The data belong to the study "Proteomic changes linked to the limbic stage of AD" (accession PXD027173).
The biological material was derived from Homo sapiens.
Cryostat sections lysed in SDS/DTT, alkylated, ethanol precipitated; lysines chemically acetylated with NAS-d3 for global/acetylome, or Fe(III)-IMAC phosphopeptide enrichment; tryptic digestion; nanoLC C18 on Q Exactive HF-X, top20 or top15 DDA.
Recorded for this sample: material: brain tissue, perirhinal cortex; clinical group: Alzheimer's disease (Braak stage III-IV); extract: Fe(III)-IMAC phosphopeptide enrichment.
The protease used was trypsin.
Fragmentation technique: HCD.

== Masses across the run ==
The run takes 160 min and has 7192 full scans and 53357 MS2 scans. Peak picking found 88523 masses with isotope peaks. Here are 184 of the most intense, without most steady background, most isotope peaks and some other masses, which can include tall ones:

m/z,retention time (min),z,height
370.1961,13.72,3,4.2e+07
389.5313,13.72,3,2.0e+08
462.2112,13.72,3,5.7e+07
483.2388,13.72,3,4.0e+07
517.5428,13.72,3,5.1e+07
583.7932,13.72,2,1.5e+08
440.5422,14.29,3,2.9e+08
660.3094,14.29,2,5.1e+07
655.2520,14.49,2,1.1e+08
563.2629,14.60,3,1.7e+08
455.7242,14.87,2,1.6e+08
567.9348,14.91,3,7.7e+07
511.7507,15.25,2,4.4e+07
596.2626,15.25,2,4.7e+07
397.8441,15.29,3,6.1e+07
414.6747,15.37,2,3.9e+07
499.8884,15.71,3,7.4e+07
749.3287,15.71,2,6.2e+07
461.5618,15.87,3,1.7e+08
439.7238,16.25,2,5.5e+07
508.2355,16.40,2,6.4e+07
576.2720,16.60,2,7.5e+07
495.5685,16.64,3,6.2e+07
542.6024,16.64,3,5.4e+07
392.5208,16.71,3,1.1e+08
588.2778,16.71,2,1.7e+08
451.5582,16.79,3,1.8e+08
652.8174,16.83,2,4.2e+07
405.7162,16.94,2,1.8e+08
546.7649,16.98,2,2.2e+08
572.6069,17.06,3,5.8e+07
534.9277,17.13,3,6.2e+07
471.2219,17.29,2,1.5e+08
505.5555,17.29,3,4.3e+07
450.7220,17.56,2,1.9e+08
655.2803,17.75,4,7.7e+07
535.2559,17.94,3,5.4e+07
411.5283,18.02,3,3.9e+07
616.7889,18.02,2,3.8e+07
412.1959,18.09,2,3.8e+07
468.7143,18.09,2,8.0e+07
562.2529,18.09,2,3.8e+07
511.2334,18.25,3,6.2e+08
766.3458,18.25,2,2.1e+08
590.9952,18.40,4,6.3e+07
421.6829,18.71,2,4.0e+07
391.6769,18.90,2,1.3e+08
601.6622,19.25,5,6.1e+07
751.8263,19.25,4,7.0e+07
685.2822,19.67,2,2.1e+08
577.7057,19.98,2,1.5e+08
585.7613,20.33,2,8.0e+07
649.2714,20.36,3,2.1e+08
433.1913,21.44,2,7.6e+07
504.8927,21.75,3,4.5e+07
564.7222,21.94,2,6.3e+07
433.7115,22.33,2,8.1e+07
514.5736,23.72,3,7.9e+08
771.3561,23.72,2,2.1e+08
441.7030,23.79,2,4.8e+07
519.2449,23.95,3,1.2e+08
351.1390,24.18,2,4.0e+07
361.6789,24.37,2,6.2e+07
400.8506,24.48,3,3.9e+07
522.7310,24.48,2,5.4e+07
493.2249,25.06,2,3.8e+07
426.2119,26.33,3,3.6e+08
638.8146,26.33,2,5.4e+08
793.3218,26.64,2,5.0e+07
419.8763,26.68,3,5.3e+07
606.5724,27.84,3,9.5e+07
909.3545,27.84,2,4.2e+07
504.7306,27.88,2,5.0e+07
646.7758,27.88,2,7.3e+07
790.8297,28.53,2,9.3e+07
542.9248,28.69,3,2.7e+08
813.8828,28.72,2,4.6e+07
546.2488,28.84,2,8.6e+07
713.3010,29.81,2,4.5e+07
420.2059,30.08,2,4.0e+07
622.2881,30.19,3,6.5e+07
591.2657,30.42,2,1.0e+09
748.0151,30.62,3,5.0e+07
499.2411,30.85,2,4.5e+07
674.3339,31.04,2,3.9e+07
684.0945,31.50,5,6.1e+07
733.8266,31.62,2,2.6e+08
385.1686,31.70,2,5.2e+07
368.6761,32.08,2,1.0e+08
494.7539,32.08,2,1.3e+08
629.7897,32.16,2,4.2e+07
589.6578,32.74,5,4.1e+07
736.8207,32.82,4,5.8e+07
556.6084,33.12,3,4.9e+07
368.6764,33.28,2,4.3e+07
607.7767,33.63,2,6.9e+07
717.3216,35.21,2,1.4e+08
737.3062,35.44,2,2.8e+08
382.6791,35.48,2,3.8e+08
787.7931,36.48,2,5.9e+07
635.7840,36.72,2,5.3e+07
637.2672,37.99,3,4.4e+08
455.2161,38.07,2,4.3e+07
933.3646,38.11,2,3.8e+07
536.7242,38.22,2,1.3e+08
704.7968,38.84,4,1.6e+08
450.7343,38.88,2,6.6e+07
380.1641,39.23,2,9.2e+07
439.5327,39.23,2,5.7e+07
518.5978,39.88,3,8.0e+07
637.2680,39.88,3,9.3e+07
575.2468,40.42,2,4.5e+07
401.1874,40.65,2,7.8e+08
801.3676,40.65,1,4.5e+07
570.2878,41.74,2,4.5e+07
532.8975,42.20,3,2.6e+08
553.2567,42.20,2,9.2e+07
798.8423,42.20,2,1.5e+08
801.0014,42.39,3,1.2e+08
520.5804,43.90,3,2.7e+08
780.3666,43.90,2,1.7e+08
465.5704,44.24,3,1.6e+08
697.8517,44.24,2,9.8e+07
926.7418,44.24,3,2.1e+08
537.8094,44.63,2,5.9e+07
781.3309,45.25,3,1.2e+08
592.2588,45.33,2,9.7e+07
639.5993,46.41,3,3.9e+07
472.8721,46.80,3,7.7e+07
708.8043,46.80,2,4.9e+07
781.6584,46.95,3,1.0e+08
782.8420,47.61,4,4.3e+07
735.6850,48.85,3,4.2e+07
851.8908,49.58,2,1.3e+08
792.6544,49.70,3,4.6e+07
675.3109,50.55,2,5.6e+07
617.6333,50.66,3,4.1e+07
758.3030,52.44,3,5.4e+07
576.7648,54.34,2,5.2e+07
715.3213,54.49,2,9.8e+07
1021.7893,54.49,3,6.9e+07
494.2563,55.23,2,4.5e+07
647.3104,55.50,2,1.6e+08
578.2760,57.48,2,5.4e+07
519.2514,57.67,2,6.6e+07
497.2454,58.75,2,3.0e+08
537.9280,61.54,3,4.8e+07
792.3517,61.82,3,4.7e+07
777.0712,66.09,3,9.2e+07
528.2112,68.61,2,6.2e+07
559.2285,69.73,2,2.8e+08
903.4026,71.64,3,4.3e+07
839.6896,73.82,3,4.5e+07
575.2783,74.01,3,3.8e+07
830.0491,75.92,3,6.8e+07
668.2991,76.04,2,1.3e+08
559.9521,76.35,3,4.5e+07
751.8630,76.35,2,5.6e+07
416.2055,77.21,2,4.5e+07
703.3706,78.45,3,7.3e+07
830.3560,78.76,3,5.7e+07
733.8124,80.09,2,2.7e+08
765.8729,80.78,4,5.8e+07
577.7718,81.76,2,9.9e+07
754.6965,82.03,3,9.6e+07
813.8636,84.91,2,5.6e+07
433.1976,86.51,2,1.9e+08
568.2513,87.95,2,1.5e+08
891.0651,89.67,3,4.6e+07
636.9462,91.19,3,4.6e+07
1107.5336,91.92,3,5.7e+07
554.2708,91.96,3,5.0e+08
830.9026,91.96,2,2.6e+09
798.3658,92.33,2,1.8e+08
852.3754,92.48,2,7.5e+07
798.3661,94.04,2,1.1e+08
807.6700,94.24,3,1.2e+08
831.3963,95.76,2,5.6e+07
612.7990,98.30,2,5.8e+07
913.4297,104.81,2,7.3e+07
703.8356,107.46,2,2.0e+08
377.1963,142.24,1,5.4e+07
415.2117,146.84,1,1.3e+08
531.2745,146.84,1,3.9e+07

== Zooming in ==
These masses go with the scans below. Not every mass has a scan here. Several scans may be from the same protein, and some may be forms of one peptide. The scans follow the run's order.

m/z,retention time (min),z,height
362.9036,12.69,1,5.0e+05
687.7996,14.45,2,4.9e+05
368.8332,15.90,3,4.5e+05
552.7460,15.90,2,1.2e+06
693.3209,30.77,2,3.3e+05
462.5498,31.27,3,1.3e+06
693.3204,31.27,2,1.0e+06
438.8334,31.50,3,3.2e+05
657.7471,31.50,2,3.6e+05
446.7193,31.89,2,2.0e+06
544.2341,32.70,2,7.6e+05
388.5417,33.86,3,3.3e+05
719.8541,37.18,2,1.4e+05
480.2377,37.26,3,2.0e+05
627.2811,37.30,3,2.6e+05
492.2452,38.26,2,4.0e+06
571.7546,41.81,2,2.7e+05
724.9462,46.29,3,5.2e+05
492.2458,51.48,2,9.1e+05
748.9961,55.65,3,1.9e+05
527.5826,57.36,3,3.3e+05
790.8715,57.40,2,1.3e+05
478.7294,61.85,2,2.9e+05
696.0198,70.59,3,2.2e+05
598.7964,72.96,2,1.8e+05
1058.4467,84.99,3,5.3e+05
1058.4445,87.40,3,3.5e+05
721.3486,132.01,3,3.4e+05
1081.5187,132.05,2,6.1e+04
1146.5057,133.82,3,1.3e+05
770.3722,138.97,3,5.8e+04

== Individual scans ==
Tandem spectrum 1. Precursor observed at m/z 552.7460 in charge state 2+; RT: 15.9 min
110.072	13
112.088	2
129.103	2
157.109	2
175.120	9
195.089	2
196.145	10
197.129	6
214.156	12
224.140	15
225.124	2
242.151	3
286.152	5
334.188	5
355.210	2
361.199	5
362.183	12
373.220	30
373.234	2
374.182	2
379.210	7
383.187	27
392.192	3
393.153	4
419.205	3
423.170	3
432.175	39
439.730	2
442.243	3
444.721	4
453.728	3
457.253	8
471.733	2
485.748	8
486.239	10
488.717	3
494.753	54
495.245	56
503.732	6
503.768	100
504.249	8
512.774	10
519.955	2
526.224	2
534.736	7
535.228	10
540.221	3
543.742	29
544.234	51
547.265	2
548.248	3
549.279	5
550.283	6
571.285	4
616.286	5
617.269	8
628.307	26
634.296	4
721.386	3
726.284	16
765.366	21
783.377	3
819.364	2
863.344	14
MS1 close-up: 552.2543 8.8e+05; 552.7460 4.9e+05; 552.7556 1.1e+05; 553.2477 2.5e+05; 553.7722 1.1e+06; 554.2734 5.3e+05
Fragment assignments: parent-NH3++ = 544.234, y7++ = 432.175, y3 = 373.220, parent-H2O++ = 543.742, y7-H3PO4++ = 383.187, y6-H3PO4 = 628.307, y7-H3PO4 = 765.366, y6 = 726.284, b2-H2O = 224.140, y7 = 863.344, imm(H) = 110.072, a2 = 214.156, b3-NH3 = 362.183, y1 = 175.120, b3 = 379.210, b3-H2O = 361.199, b6-H3PO4 = 634.296, y5-H3PO4 = 571.285, y4-H3PO4 = 442.243, y8++ = 488.717, b2 = 242.151, b5-NH3 = 548.248, b4-NH3 = 419.205, y7-H2O++ = 423.170, y4 = 540.221, y8-H3PO4++ = 439.730, internal HG = 195.089, y1-H2O = 157.109, y3-H2O = 355.210, b5-H2O = 547.265, imm(R-NH3) = 112.088, b2-NH3 = 225.124
Match: QLHGES(+79.97)PTR
Conf.: 0.99
Runners-up: n/a
From: Regulating synaptic membrane exocytosis protein 2 (RIMS2, Q9UQ26)

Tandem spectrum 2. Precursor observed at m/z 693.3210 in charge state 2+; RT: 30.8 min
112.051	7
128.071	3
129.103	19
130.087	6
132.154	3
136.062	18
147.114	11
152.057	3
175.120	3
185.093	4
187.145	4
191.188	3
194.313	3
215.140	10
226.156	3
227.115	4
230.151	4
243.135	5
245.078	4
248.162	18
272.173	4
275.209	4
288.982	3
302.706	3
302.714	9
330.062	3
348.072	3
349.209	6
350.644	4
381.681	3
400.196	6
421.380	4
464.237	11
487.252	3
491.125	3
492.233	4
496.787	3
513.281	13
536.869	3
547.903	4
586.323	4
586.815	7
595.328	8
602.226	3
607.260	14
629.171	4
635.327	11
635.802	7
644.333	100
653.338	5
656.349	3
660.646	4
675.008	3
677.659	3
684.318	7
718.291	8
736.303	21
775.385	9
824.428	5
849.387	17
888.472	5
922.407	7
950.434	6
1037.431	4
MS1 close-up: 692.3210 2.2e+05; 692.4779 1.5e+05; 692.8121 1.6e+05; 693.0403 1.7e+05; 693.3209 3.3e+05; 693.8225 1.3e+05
Fragment assignments: parent-H3PO4++ = 644.333, y1-H2O = 129.103, y2 = 248.162, b5-H3PO4 = 513.281, y4 = 464.237, y1 = 147.114, y7 = 775.385, b8 = 922.407, parent-H2O++ = 684.318, y3 = 349.209, b4-H3PO4 = 400.196, y1-NH3 = 130.087, b8-H3PO4 = 824.428, y8 = 888.472, b2-NH3 = 227.115, y2-H2O = 230.151, b9 = 1037.431
Match: SRSS(+79.97)LPVDDTTK
Conf.: 0.65
Runners-up: SRS(+79.97)SLPVDDTTK [0.20]; S(+79.97)RSSLPVDDTTK [0.15]
From: Adenylate kinase isoenzyme 5 (AK5, Q9Y6K8)

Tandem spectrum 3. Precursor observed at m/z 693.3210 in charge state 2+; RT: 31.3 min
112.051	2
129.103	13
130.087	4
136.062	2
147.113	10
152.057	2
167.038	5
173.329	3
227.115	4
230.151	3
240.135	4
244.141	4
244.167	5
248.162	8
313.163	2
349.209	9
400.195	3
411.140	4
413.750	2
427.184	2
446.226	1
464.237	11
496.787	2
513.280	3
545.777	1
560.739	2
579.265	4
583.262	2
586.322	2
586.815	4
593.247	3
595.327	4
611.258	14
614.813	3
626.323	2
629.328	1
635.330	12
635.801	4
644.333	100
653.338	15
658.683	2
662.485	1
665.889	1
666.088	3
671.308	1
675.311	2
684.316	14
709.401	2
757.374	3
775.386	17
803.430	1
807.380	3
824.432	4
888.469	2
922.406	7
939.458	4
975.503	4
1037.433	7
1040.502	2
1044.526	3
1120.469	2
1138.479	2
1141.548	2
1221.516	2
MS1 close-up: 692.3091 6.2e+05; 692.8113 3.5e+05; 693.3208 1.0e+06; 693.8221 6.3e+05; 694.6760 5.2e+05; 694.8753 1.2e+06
Fragment assignments: parent-H3PO4++ = 644.333, y7 = 775.386, parent-H2O++ = 684.316, b5 = 611.258, y1-H2O = 129.103, y4 = 464.237, y1 = 147.113, y3 = 349.209, y2 = 248.162, b8 = 922.406, b9 = 1037.433, b2-NH3 = 227.115, y1-NH3 = 130.087, b2 = 244.141, b9-H3PO4 = 939.458, y5 = 579.265, b3 = 411.140, b8-H3PO4 = 824.432, y9 = 975.503, b4-H3PO4 = 400.195, b7 = 807.380, y10-H3PO4 = 1044.526, y2-H2O = 230.151, b5-H3PO4 = 513.280, b5-H2O = 593.247, y7-H2O = 757.374, b10-H2O = 1120.469, b7-H3PO4 = 709.401, a5 = 583.262, y8 = 888.469, b11-H2O = 1221.516, b10-H2O++ = 560.739, internal PVDD = 427.184, b3-H3PO4 = 313.163, b11-H3PO4 = 1141.548, b10-H3PO4 = 1040.502, b10 = 1138.479, y4-H2O = 446.226
Match: SRS(+79.97)SLPVDDTTK
Conf.: 0.99
Runners-up: n/a
From: Adenylate kinase isoenzyme 5 (AK5, Q9Y6K8)

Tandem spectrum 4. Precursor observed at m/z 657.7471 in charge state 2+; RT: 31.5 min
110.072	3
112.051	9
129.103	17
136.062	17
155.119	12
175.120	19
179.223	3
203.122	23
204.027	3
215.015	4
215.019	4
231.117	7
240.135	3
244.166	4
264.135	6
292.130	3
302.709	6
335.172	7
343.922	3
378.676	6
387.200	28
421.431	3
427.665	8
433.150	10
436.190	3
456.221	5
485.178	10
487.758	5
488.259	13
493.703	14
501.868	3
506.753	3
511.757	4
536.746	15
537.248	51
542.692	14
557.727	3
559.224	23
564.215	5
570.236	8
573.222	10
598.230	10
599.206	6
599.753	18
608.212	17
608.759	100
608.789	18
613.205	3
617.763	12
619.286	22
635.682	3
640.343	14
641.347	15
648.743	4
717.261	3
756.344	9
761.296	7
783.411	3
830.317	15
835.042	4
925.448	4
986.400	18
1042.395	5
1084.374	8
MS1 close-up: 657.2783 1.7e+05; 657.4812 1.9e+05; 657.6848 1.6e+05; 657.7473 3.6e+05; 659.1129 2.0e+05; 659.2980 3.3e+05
Fragment assignments: parent-H3PO4++ = 608.759, y3 = 387.200, a2 = 203.122, y9-H3PO4++ = 559.224, y5-H3PO4 = 619.286, y1 = 175.120, y8-H3PO4 = 986.400, y9++ = 608.212, b7-H3PO4 = 830.317, y8-H3PO4++ = 493.703, y8++ = 542.692, y7++ = 485.178, b5 = 598.230, y6-H3PO4 = 756.344, a5 = 570.236, y8 = 1084.374, y6++ = 427.665, b2 = 231.117, b6 = 761.296, y9-H2O++ = 599.206, y6-H3PO4++ = 378.676, y4-H3PO4 = 456.221, b9-H3PO4 = 1042.395, parent-H2O++ = 648.743, y5 = 717.261, y7-H3PO4++ = 436.190, imm(H) = 110.072
Match: VMDDHYS(+79.97)PDR
Conf.: 0.99
Runners-up: n/a
From: Regulating synaptic membrane exocytosis protein 2 (RIMS2, Q9UQ26)

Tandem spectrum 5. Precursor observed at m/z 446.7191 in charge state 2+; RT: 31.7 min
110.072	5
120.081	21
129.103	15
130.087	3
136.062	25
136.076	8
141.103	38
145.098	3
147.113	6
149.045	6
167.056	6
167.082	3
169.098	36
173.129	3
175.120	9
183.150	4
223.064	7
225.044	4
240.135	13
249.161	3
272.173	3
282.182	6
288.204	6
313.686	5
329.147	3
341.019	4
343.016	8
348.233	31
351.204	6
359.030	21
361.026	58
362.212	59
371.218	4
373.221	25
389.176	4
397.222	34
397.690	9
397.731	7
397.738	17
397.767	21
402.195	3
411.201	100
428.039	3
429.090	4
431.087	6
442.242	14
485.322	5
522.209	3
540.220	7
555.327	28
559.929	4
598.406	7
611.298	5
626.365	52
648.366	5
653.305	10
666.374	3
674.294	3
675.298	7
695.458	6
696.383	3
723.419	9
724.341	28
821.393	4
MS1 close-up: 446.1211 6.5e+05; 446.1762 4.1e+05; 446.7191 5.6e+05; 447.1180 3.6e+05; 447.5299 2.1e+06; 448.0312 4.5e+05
Fragment assignments: y7++ = 411.201, y7-H3PO4++ = 362.212, y6-H3PO4 = 626.365, a2 = 141.103, b2 = 169.098, y6 = 724.341, y5-H3PO4 = 555.327, y3 = 373.221, y4-H3PO4 = 442.242, b3 = 240.135, y5 = 653.305, y7-H3PO4 = 723.419, y1 = 175.120, parent-H3PO4++ = 397.731, y4 = 540.220, internal PAL = 282.182, y6-H3PO4++ = 313.686, y7 = 821.393, y4-H2O = 522.209, y7-H2O++ = 402.195
Match: APALS(+79.97)PTR
Conf.: 0.90
Runners-up: n/a

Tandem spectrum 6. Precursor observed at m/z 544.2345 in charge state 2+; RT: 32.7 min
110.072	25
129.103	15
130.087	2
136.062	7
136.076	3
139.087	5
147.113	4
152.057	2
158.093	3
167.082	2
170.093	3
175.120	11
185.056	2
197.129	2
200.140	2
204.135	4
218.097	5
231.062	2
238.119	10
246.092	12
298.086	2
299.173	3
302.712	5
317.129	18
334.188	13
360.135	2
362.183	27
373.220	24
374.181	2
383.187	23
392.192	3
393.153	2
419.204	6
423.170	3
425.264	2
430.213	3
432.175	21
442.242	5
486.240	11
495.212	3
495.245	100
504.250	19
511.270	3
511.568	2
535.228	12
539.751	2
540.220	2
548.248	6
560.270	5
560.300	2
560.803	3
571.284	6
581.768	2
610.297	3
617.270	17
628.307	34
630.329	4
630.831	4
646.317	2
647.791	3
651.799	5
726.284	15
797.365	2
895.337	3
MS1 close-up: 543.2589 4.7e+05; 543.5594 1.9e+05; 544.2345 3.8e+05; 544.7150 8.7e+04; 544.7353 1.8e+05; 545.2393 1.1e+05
Compared with scan 1, the neutral mass is about 17.02 Da lighter. The peaks in common include scan 1's y1, y3, y4, y6 and y7++. Moved by the same mass: that scan's b3 to 362.183.
Fragment assignments: parent-H3PO4++ = 495.245, y6-H3PO4 = 628.307, b3 = 362.183, imm(H) = 110.072, y3 = 373.220, y7-H3PO4++ = 383.187, y7++ = 432.175, b6-H3PO4 = 617.270, y6 = 726.284, a3 = 334.188, parent-H2O++ = 535.228, y1 = 175.120, b4 = 419.204, y5-H3PO4 = 571.284, b5 = 548.248, y4-H3PO4 = 442.242, y1-NH3 = 158.093, b8-H2O = 895.337, y7-H2O++ = 423.170, y4 = 540.220, a2 = 197.129
Match: (-17.03)-QLHGES(+79.97)PTR
Conf.: 0.99
Runners-up: n/a
From: Regulating synaptic membrane exocytosis protein 2 (RIMS2, Q9UQ26)

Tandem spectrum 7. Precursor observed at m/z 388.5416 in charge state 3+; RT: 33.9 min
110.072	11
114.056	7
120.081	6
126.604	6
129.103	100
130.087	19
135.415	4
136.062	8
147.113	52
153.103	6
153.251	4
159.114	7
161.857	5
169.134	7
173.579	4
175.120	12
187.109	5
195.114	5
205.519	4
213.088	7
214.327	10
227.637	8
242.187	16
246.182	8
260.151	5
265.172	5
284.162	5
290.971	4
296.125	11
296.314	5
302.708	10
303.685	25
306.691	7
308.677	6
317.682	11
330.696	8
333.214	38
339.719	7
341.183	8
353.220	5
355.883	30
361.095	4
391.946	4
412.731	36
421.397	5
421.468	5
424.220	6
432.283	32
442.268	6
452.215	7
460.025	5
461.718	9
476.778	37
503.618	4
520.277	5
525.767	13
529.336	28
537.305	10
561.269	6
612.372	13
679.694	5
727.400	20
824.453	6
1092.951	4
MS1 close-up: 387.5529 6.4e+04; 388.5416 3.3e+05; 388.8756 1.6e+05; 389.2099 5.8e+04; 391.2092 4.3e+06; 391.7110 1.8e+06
Fragment assignments: y1-H2O = 129.103, y1 = 147.113, y3 = 333.214, y9-H3PO4++ = 476.778, y8-H3PO4++ = 412.731, y4 = 432.283, parent-H3PO4+++ = 355.883, y5 = 529.336, y7-H3PO4 = 727.400, y1-NH3 = 130.087, b2 = 242.187, y6-H3PO4 = 612.372, y9++ = 525.767, b6-H3PO4++ = 317.682, b5-H3PO4 = 537.305, y8++ = 461.718, b4++ = 227.637, y2 = 246.182, internal KPD = 341.183, y6-H3PO4++ = 306.691, internal PD = 213.088, internal VS-CO = 159.114, y8-H3PO4 = 824.453, internal PVS = 284.162, internal VS = 187.109, y5++ = 265.172
Match: LKPDT(+79.97)PVSVK
Conf.: 0.99
Runners-up: n/a
From: Protocadherin-9 (PCDH9, Q9HC56)

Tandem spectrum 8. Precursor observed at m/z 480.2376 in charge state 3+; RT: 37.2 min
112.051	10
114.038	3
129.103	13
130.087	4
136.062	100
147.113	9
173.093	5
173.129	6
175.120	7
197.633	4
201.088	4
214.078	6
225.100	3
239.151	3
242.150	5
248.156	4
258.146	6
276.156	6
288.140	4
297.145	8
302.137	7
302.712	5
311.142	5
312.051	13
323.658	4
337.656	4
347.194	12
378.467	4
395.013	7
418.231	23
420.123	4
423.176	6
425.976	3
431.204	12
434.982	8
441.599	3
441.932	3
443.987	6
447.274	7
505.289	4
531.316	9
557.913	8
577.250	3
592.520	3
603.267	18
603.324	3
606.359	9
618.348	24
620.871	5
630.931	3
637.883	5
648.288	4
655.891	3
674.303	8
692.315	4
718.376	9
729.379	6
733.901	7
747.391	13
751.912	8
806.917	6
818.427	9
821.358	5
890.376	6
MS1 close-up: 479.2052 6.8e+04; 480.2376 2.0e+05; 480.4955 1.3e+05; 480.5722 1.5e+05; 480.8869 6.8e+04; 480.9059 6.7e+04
Fragment assignments: y6 = 618.348, y4 = 418.231, b5-H2O = 603.267, y1-H2O = 129.103, y7 = 747.391, y3 = 347.194, y1 = 147.113, y5 = 531.316, y8 = 818.427, b6-H2O = 674.303, b5-H2O++ = 302.137, y7-H2O = 729.379, y2 = 276.156, b8-H2O = 890.376, y2-H2O = 258.146, b3 = 423.176, b5++ = 311.142, b7 = 821.358, b6-H2O++ = 337.656, b6 = 692.315, y1-NH3 = 130.087, b2-NH3 = 239.151
Match: VRS(+79.97)PTAESLAAEK
Conf.: 0.99
Runners-up: n/a
From: IQ motif and SEC7 domain-containing protein 3 (IQSEC3, Q9UPP2)

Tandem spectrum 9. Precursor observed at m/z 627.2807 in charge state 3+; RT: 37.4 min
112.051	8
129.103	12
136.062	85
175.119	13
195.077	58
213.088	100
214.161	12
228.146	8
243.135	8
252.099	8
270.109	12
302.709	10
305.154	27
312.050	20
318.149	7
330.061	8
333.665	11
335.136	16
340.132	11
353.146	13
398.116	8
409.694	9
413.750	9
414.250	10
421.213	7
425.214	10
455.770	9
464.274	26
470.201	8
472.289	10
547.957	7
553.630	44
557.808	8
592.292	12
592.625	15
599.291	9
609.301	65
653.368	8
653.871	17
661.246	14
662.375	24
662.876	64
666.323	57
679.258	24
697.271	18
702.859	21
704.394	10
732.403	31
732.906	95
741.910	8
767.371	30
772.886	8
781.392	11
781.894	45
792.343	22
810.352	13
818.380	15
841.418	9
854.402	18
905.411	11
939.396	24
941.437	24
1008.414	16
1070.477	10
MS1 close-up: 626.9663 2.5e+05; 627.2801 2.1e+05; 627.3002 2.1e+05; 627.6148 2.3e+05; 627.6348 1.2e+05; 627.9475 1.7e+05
Fragment assignments: y5 = 609.301, y6 = 666.323, y7 = 767.371, y5++ = 305.154, y9 = 941.437, b6-H2O = 679.258, b8 = 939.396, b7-H2O = 792.343, b6 = 697.271, y8 = 854.402, b9-H2O = 1008.414, y1 = 175.119, b7 = 810.352, y6++ = 333.665, b6-H2O++ = 340.132, y10 = 1070.477, y3 = 425.214, b8-H3PO4 = 841.418, b6-H3PO4 = 599.291, b2 = 228.146, b8++ = 470.201, b8-H3PO4++ = 421.213
Match: RAS(+79.97)QSSLESSTGPSYSR
Conf.: 0.75
Runners-up: RASQS(+79.97)SLESSTGPSYSR [0.20]
From: Regulating synaptic membrane exocytosis protein 2 (RIMS2, Q9UQ26)

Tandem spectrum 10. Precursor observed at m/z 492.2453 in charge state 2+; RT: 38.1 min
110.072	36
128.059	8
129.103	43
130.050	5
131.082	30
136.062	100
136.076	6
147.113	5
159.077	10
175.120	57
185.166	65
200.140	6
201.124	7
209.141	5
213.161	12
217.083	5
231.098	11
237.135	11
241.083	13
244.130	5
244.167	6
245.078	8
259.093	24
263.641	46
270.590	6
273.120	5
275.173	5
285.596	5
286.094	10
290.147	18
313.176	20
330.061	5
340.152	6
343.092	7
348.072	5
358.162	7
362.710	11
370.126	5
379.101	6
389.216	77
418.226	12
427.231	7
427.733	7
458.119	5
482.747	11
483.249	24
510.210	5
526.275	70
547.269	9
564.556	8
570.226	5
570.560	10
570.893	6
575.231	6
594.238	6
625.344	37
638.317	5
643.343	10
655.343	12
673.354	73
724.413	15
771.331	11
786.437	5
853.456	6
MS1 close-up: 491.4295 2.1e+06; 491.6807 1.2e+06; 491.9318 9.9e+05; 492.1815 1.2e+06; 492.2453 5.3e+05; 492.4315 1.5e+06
Fragment assignments: y6-H3PO4 = 673.354, a2 = 185.166, y1-H2O = 129.103, b2 = 213.161, y6 = 771.331, y2 = 275.173, y7-H3PO4 = 786.437, y1 = 147.113
Match: VIS(+79.97)SIEQK
Conf.: 0.55
Runners-up: VISS(+79.97)IEQK [0.40]
From: 14-3-3 protein gamma (YWHAG, P61981) (or a close relative)

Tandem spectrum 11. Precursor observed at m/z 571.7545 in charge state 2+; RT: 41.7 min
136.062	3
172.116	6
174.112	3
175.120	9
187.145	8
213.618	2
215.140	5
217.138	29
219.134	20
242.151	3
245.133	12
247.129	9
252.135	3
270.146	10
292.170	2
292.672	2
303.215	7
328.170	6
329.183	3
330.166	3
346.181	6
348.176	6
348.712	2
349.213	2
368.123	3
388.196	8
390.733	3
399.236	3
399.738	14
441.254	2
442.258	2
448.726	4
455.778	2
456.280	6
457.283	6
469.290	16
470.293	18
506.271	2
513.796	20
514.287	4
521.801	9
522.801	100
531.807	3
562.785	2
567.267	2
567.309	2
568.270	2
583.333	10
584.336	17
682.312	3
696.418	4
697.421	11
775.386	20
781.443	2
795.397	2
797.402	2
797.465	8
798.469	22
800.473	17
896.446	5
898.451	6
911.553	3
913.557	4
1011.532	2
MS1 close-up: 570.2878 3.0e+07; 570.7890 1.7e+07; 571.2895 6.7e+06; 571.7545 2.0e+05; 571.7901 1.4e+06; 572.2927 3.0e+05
Fragment assignments: y7 = 775.386, b3-H3PO4 = 270.146, y7++ = 388.196, b3 = 368.123, y3 = 349.213
Match: S(+79.97)SLPVDDTTK
Conf.: 0.35
Runners-up: SS(+79.97)LPVDDTTK [0.25]; something unlisted [0.40]
From: Adenylate kinase isoenzyme 5 (AK5, Q9Y6K8), if the peptide is right

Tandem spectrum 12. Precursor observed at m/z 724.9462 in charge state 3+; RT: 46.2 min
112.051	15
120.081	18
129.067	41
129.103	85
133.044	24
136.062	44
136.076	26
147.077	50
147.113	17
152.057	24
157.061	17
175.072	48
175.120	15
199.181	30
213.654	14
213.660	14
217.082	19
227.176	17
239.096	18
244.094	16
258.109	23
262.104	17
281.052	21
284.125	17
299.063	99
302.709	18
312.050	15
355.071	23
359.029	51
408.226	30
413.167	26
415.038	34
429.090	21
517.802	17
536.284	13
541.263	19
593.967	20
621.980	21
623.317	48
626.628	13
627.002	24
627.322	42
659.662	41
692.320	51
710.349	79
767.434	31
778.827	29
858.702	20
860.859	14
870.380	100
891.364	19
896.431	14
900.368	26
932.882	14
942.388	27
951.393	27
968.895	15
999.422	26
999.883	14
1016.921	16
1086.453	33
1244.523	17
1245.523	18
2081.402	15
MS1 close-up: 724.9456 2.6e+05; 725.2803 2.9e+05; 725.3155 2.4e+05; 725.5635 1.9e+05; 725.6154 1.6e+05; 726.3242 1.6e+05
Fragment assignments: y8 = 870.380, y1-H2O = 129.103, y7 = 710.349, a2 = 147.077, y6 = 623.317, b2 = 175.072, y10 = 1086.453, y4 = 408.226, y9 = 999.422, y17-H3PO4++ = 900.368, imm(C(cam)) = 133.044, b3-H2O = 258.109, imm(F) = 120.081, y12 isotope = 1245.523, y1 = 147.113, y12 = 1244.523, b2-H2O = 157.061, y18++ = 999.883, y5 = 536.284
Match: SSTSS(+79.97)DHFSASEC(+57.02)SSQGGFK
Conf.: 0.60
Runners-up: SSTS(+79.97)SDHFSASEC(+57.02)SSQGGFK [0.30]; SSTSSDHFS(+79.97)ASEC(+57.02)SSQGGFK [0.10]
From: Protocadherin-9 (PCDH9, Q9HC56)

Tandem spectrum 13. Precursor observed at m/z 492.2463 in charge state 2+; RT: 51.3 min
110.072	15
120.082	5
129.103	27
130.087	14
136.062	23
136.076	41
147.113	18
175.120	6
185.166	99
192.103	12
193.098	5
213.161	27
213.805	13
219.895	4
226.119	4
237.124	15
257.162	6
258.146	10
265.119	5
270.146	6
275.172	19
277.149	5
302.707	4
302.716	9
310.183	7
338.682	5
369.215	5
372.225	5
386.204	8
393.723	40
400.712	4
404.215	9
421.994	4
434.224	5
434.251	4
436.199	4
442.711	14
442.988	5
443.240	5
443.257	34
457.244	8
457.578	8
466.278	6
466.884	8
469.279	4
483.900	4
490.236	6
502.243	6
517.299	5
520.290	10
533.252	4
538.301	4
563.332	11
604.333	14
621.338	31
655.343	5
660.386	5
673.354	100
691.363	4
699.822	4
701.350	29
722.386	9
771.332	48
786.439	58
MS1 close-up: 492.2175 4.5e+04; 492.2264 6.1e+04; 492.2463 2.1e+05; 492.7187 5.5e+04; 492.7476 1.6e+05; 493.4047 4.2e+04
Fragment assignments: y6-H3PO4 = 673.354, a2 = 185.166, y7-H3PO4 = 786.439, y6 = 771.332, y7-H3PO4++ = 393.723, parent-H3PO4++ = 443.257, b2 = 213.161, y1-H2O = 129.103, y2 = 275.172, y1 = 147.113, y7++ = 442.711, y1-NH3 = 130.087, y5 = 604.333, y2-NH3 = 258.146, y3 = 404.215, y3-H2O = 386.204, y2-H2O = 257.162, y4 = 517.299, b4-H3PO4 = 369.215
Match: VIS(+79.97)SIEQK
Conf.: 0.95
Runners-up: n/a
From: 14-3-3 protein gamma (YWHAG, P61981) (or a close relative)

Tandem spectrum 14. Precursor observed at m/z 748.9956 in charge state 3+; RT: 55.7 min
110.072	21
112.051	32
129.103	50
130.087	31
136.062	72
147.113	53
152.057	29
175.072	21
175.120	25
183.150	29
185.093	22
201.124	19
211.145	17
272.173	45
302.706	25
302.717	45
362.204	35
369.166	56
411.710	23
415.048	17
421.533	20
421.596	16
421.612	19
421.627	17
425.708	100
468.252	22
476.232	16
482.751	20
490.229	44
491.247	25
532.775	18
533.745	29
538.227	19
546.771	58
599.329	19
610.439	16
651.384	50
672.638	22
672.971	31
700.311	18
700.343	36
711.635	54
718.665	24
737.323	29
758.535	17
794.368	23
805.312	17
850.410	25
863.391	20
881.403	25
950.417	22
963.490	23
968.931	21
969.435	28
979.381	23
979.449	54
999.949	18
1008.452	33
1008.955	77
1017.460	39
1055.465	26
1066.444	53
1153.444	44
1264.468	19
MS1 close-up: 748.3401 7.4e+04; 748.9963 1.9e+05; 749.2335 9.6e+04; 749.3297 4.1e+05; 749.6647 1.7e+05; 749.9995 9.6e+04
Fragment assignments: b8++ = 425.708, b10++ = 546.771, y19++ = 1066.444, y1 = 147.113, y1-H2O = 129.103, y10 = 1153.444, y19-H3PO4++ = 1017.460, y3 = 362.204, y1-NH3 = 130.087, a2 = 183.150, y18-H3PO4++ isotope = 969.435, y10-H3PO4 = 1055.465, y8-H3PO4 = 881.403, y4 = 491.247, b8 = 850.410, y7-H3PO4 = 794.368, b9 = 963.490, y8 = 979.381, imm(H) = 110.072, y18-H3PO4++ = 968.931, internal PDSTH = 538.227, y11-H2O = 1264.468, b2 = 211.145, y6 = 805.312
Match: IPDSTHAQLESSSSS(+79.97)FESQK
Conf.: 0.80
Runners-up: IPDSTHAQLESSSS(+79.97)SFESQK [0.10]
From: Regulating synaptic membrane exocytosis protein 2 (RIMS2, Q9UQ26)

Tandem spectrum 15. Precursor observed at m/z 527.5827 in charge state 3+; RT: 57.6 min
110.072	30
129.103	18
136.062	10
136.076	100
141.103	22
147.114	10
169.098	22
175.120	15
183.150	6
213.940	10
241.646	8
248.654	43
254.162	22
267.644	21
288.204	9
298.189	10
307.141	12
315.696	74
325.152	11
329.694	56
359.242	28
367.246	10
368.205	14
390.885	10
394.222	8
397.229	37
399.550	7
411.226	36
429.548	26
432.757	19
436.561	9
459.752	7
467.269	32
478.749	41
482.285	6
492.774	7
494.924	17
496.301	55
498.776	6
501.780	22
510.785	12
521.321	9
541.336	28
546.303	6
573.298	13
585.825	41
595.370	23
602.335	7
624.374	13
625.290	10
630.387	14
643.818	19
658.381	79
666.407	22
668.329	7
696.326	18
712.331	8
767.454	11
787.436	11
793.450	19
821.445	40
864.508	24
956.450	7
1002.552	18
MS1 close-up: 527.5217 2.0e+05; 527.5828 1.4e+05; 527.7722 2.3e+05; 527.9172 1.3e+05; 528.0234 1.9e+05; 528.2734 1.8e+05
Fragment assignments: imm(Y) = 136.076, y5 = 541.336, b2 = 254.162, y1-H2O = 129.103, b6 = 696.326, parent-H3PO4+++ = 494.924, b3 = 368.205, y6-H3PO4 = 624.374, y7-H3PO4 = 787.436, y1 = 147.114, b5 = 625.290, y7-H3PO4++ = 394.222, y8 = 956.450, a6 = 668.329
Match: RPNPC(+57.02)AYT(+79.97)PPSLK
Conf.: 0.98
Runners-up: n/a
From: Protein phosphatase 1 regulatory subunit 1B (PPP1R1B, Q9UD71)

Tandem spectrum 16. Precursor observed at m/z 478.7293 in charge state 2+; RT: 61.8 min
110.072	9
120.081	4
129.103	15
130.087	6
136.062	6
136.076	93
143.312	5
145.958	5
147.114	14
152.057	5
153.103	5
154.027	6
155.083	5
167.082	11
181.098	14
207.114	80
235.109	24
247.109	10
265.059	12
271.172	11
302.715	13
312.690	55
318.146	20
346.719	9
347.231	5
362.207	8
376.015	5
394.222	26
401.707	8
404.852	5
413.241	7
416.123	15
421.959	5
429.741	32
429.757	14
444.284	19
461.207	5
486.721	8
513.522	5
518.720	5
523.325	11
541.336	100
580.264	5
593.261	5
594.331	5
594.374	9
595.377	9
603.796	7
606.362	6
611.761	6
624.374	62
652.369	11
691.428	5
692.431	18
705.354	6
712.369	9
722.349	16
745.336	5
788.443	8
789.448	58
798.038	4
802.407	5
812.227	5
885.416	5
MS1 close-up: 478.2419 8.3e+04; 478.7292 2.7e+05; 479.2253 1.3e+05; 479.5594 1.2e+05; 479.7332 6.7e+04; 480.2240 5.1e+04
Fragment assignments: y5 = 541.336, imm(Y) = 136.076, a2 = 207.114, y6-H3PO4 = 624.374, y6-H3PO4++ = 312.690, parent-H3PO4++ = 429.741, y7-H3PO4++ = 394.222, b2 = 235.109, b3-H3PO4 = 318.146, y4 = 444.284, y6 = 722.349, y1-H2O = 129.103, b3 = 416.123, y1 = 147.114, y5++ = 271.172, y5-H2O = 523.325, b7-H3PO4 = 712.369, y1-NH3 = 130.087, y7 = 885.416, y3 = 347.231
Match: AYT(+79.97)PPSLK
Conf.: 0.99
Runners-up: n/a
From: Protein phosphatase 1 regulatory subunit 1B (PPP1R1B, Q9UD71)

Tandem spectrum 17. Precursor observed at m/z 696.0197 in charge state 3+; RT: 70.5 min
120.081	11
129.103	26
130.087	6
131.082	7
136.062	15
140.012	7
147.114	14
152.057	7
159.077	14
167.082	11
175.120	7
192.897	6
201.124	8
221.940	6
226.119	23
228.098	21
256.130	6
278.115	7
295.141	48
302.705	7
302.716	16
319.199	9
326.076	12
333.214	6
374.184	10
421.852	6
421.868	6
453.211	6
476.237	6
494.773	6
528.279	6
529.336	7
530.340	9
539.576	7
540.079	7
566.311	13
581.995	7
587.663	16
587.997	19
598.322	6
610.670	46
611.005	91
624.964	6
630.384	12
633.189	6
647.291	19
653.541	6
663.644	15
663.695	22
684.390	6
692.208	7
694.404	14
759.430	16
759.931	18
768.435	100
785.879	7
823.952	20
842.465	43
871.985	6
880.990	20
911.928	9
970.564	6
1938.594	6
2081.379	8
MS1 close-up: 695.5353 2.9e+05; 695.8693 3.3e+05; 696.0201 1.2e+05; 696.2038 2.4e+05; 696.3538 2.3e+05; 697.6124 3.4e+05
Against scan 7, the neutral mass is about 922.43 Da heavier. The peaks in common include scan 7's y1, y3 and y5.
Fragment assignments: y14++ = 768.435, y8 = 842.465, y1-H2O = 129.103, b3-H3PO4 = 228.098, y16++ = 880.990, y15-NH3++ = 823.952, y16+++ isotope = 587.997, y14-H2O++ isotope = 759.931, y14-H2O++ = 759.430, y16+++ = 587.663, y1 = 147.114, internal PAFHLK = 694.404, b2 = 159.077, internal PAFHL = 566.311, b3 = 326.076, y6 = 630.384, imm(F) = 120.081, b17-H2O++ = 911.928, a2 = 131.082, y5 = 529.336, y12++ = 684.390, y3 = 333.214, y9 = 970.564, y16-H2O++ = 871.985, b5-H3PO4 = 453.211, y1-NH3 = 130.087
Match: SAS(+79.97)PQPAFHLKPDTPVSVK
Conf.: 0.98
Runners-up: n/a
From: Protocadherin-9 (PCDH9, Q9HC56)

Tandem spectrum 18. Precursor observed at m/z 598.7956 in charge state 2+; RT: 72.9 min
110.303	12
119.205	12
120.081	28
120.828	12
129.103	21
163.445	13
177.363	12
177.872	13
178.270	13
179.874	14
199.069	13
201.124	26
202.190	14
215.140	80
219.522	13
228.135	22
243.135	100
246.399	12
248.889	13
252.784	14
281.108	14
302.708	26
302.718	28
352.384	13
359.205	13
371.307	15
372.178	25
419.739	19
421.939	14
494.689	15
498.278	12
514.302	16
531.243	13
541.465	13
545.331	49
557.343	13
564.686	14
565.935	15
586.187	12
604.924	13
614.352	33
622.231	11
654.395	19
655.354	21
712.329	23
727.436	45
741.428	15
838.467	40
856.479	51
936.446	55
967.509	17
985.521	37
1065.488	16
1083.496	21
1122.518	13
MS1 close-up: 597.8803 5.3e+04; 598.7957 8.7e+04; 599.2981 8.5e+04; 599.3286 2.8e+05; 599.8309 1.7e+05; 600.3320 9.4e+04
Fragment assignments: b2 = 243.135, a2 = 215.140, y8-H2O = 936.446, y8-H3PO4 = 856.479, y5 = 545.331, y7-H3PO4 = 727.436, y9-H3PO4 = 985.521, y6-H3PO4 = 614.352, b3 = 372.178, y6 = 712.329, y9 = 1083.496, y1-H2O = 129.103, y9-H2O = 1065.488
Match: IEEIS(+79.97)PSTLK
Conf.: 0.99
Runners-up: n/a
From: Potassium channel subfamily K member 9 (KCNK9, Q9NPC2)

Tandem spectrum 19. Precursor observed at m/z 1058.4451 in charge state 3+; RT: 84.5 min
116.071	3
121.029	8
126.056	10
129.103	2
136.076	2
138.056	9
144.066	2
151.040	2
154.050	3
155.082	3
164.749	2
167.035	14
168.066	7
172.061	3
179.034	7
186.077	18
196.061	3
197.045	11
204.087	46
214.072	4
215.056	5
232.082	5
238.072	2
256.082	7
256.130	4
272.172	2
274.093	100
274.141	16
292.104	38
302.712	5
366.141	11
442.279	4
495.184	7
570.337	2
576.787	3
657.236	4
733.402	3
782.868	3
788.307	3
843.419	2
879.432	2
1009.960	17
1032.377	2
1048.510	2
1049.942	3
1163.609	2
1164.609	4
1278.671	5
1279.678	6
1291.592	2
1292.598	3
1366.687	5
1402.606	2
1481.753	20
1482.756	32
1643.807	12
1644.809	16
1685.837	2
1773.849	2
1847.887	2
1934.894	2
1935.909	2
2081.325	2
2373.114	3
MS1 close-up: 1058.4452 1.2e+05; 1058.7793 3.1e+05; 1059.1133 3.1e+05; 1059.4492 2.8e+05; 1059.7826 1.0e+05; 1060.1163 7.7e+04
Fragment assignments: y3 = 274.141, y3-H2O = 256.130, y15++ = 782.868, b8 = 788.307, y11++ = 576.787, b10 = 1032.377
Match: DGGSEDQVEDPALS(+79.97)EPGEEPQRPSPSEPGT
Conf.: 0.55
Runners-up: something unlisted [0.45]
From: Protein phosphatase 1 regulatory subunit 1B (PPP1R1B, Q9UD71), if the peptide is right

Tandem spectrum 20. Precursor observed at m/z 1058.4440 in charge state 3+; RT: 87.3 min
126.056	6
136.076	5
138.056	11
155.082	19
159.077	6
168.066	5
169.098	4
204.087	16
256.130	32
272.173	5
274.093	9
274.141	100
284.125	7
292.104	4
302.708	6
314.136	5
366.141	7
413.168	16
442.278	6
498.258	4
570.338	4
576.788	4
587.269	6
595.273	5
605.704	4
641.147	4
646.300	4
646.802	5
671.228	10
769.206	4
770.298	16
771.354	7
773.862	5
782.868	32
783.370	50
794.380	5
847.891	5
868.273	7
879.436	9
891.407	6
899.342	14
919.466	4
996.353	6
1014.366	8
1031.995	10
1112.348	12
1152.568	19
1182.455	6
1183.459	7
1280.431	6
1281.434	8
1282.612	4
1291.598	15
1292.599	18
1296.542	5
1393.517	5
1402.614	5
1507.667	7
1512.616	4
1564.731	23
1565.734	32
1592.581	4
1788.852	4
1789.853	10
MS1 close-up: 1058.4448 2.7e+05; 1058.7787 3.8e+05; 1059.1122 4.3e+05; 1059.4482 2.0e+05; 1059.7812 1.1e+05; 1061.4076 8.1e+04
Fragment assignments: y3 = 274.141, y15++ isotope = 783.370, y3-H2O = 256.130, y15 isotope = 1565.734, y15++ = 782.868, y15 = 1564.731, internal PG = 155.082, y11 = 1152.568, internal EDPA = 413.168, b8-H3PO4 = 770.298, b9-H3PO4 = 899.342, b10 = 1112.348, b7-H3PO4 = 671.228, b10-H3PO4 = 1014.366, b12 isotope = 1281.434, internal DPA = 284.125, b8 = 868.273, b12-H3PO4 isotope = 1183.459, y8 = 771.354, b12 = 1280.431, y2-H2O = 159.077, b12-H3PO4 = 1182.455, y6 = 587.269, internal PSPSEP = 595.273, y15-H2O++ = 773.862, internal SEP = 314.136, b13 = 1393.517, b7 = 769.206, b6 = 641.147, y11++ = 576.788, internal PA = 169.098, internal PALSE = 498.258, b15-NH3 = 1592.581
Match: DGGS(+79.97)EDQVEDPALSEPGEEPQRPSPSEPGT
Conf.: 0.90
Runners-up: n/a
From: Protein phosphatase 1 regulatory subunit 1B (PPP1R1B, Q9UD71)

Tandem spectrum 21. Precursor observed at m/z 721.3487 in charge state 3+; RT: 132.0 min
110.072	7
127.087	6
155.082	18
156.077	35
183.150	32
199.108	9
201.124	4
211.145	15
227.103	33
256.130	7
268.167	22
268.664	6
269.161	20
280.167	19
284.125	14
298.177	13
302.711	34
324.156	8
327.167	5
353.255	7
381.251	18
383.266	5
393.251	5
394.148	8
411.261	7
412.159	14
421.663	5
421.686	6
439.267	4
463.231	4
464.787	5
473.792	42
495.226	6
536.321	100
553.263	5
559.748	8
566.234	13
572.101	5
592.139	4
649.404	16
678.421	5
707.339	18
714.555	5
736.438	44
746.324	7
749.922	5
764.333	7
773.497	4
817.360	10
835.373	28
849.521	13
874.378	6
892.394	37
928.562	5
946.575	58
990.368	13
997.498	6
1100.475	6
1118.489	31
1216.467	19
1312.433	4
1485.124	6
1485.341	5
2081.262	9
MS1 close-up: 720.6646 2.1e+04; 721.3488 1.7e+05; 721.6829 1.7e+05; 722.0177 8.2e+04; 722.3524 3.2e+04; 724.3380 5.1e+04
Fragment assignments: y5 = 536.321, y9 = 946.575, y7 = 736.438, y9++ = 473.792, b13-H3PO4 = 892.394, y1 = 156.077, internal PE = 227.103, internal PL-CO = 183.150, b15-H3PO4 = 1118.489, b12-H3PO4 = 835.373, internal LPG = 268.167, y2 = 269.161, b15 = 1216.467, internal PLS-H2O = 280.167, internal PG = 155.082, internal LPGI = 381.251, y6 = 649.404, internal PL = 211.145, b7-H3PO4 = 412.159, internal GPE = 284.125, internal PLS = 298.177, y8 = 849.521, b13 = 990.368, b9-H3PO4 = 566.234, internal PT = 199.108, internal PEP = 324.156, internal GPT = 256.130, imm(H) = 110.072, b11-H3PO4 = 764.333, internal PLSL = 411.261, y5++ = 268.664, internal PG-CO = 127.087, internal GPTA = 327.167, y9-H2O++ = 464.787, y9-H2O = 928.562, y15++ = 749.922, internal PTAGPE = 553.263, y4 = 439.267, internal LS = 201.124
Match: GGGGGGS(+79.97)PGPTAGPEPLSLPGILH
Conf.: 0.99
Runners-up: n/a
From: Striatin-4 (STRN4, Q9NRL3)

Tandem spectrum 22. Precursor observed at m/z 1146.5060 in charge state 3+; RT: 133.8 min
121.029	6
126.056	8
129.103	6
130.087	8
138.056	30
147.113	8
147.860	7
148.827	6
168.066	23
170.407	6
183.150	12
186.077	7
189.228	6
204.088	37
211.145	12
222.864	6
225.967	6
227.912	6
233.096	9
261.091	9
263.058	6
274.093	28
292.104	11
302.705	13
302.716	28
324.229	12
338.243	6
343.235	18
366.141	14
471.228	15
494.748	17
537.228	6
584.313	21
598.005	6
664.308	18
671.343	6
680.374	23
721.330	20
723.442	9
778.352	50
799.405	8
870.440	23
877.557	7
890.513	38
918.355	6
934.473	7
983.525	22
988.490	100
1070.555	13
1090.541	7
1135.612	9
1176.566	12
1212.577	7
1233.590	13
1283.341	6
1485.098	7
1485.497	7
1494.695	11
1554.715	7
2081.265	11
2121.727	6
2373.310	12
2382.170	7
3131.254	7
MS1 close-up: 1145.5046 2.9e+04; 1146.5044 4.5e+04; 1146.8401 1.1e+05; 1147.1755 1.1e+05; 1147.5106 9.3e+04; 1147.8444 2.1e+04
Fragment assignments: y10 = 988.490, y8 = 778.352, y10-H3PO4 = 890.513, y8-H3PO4 = 680.374, b8 = 870.440, b9 = 983.525, b5 = 584.313, y7 = 721.330, y3 = 343.235, y6 = 664.308, y10++ = 494.748, b4 = 471.228, y13 = 1233.590, b10 = 1070.555, internal PL-CO = 183.150, internal PLL = 324.229, y12 = 1176.566, internal PL = 211.145, b13 = 1494.695, b2 = 261.091, y13-H3PO4 = 1135.612, a2 = 233.096, y1-NH3 = 130.087, y1 = 147.113, b7 = 799.405, b11-H2O = 1212.577, y1-H2O = 129.103, b6 = 671.343
Match: MEPLLSQALSC(+57.02)YTSSSSDSC(+57.02)GSTPLGGPGS(+79.97)PVK
Conf.: 0.99
Runners-up: n/a
From: IQ motif and SEC7 domain-containing protein 3 (IQSEC3, Q9UPP2)

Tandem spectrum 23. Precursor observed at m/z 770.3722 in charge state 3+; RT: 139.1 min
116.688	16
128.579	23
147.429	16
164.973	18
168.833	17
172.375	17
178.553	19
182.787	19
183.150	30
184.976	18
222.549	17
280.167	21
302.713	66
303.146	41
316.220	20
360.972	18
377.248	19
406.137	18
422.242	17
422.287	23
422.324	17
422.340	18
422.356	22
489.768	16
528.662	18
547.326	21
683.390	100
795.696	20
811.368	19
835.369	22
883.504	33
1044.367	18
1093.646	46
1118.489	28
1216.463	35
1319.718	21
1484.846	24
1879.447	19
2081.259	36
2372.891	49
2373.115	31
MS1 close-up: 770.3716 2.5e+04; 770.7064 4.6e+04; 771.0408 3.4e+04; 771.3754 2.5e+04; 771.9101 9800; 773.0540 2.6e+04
Relative to scan 21, the neutral mass is about 147.07 Da heavier. The peaks in common include that scan's b15. Shifted by that mass, divided by the ion's charge: that scan's y1 to 303.146 (y2 here), y5 to 683.390 (y6 here), y7 to 883.504 (y8 here), y9 to 1093.646 (y10 here), y9++ to 547.326 (y10++ here).
Fragment assignments: y6 = 683.390, y10 = 1093.646, y2 = 303.146, b15 = 1216.463, y8 = 883.504, b15-H3PO4 = 1118.489, b12-H3PO4 = 835.369, y10++ = 547.326
Match: GGGGGGS(+79.97)PGPTAGPEPLSLPGILHF
Conf.: 0.80
Runners-up: GGGGGGSPGPT(+79.97)AGPEPLSLPGILHF [0.05]
From: Striatin-4 (STRN4, Q9NRL3)

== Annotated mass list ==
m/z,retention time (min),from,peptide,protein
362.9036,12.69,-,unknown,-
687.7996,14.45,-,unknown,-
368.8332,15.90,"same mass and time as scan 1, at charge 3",QLHGES(+79.97)PTR,RIMS2
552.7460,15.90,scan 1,QLHGES(+79.97)PTR,RIMS2
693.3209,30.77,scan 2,SRSS(+79.97)LPVDDTTK (site uncertain),AK5
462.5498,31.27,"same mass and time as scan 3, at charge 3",SRS(+79.97)SLPVDDTTK,AK5
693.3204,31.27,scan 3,SRS(+79.97)SLPVDDTTK,AK5
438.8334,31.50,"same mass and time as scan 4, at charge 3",VMDDHYS(+79.97)PDR,RIMS2
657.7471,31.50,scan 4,VMDDHYS(+79.97)PDR,RIMS2
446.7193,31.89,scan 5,APALS(+79.97)PTR,-
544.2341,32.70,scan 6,(-17.03)-QLHGES(+79.97)PTR,RIMS2
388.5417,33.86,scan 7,LKPDT(+79.97)PVSVK,PCDH9
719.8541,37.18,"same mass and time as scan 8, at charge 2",VRS(+79.97)PTAESLAAEK,IQSEC3
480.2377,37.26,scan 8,VRS(+79.97)PTAESLAAEK,IQSEC3
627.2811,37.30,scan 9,RAS(+79.97)QSSLESSTGPSYSR (site uncertain),RIMS2
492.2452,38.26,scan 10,VIS(+79.97)SIEQK (site uncertain),YWHAG (or a close relative)
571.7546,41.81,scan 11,S(+79.97)SLPVDDTTK (only a guess),"AK5, if the peptide is right"
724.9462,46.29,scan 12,SSTSS(+79.97)DHFSASEC(+57.02)SSQGGFK (site uncertain),PCDH9
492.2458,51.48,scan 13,VIS(+79.97)SIEQK,YWHAG (or a close relative)
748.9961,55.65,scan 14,IPDSTHAQLESSSSS(+79.97)FESQK (site uncertain),RIMS2
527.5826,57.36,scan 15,RPNPC(+57.02)AYT(+79.97)PPSLK,PPP1R1B
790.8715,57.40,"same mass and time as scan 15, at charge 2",RPNPC(+57.02)AYT(+79.97)PPSLK,PPP1R1B
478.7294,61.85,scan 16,AYT(+79.97)PPSLK,PPP1R1B
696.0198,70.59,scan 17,SAS(+79.97)PQPAFHLKPDTPVSVK,PCDH9
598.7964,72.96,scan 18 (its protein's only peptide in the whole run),IEEIS(+79.97)PSTLK,KCNK9 (rests on one peptide)
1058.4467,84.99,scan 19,DGGSEDQVEDPALS(+79.97)EPGEEPQRPSPSEPGT (uncertain),"PPP1R1B, if the peptide is right"
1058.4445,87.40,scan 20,DGGS(+79.97)EDQVEDPALSEPGEEPQRPSPSEPGT,PPP1R1B
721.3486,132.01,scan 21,GGGGGGS(+79.97)PGPTAGPEPLSLPGILH,STRN4
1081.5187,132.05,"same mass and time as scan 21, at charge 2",GGGGGGS(+79.97)PGPTAGPEPLSLPGILH,STRN4
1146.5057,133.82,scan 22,MEPLLSQALSC(+57.02)YTSSSSDSC(+57.02)GSTPLGGPGS(+79.97)PVK,IQSEC3
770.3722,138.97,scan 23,GGGGGGS(+79.97)PGPTAGPEPLSLPGILHF (site uncertain),STRN4

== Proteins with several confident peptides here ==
- Scans 1, 4, 6, 9 and 14: 4 peptides of Regulating synaptic membrane exocytosis protein 2 (RIMS2, Q9UQ26). These scans cover residues 762-781, 951-959, 1066-1075 and 1394-1410 of its 1411 residues.
- Scans 7, 12 and 17: 3 peptides of Protocadherin-9 (PCDH9, Q9HC56). These scans cover residues 941-959 and 984-1003 of its 1237 residues.
- Scans 8 and 22: 2 peptides of IQ motif and SEC7 domain-containing protein 3 (IQSEC3, Q9UPP2). These scans cover residues 356-368 and 1110-1142 of its 1182 residues.
- Scans 15, 16 and 20: 3 peptides of Protein phosphatase 1 regulatory subunit 1B (PPP1R1B, Q9UD71). These scans cover residues 68-80 and 175-204 of its 204 residues. Scan 19 may belong here too.
- Scans 21 and 23: 2 peptides of Striatin-4 (STRN4, Q9NRL3). These scans cover residues 47-71 of its 753 residues.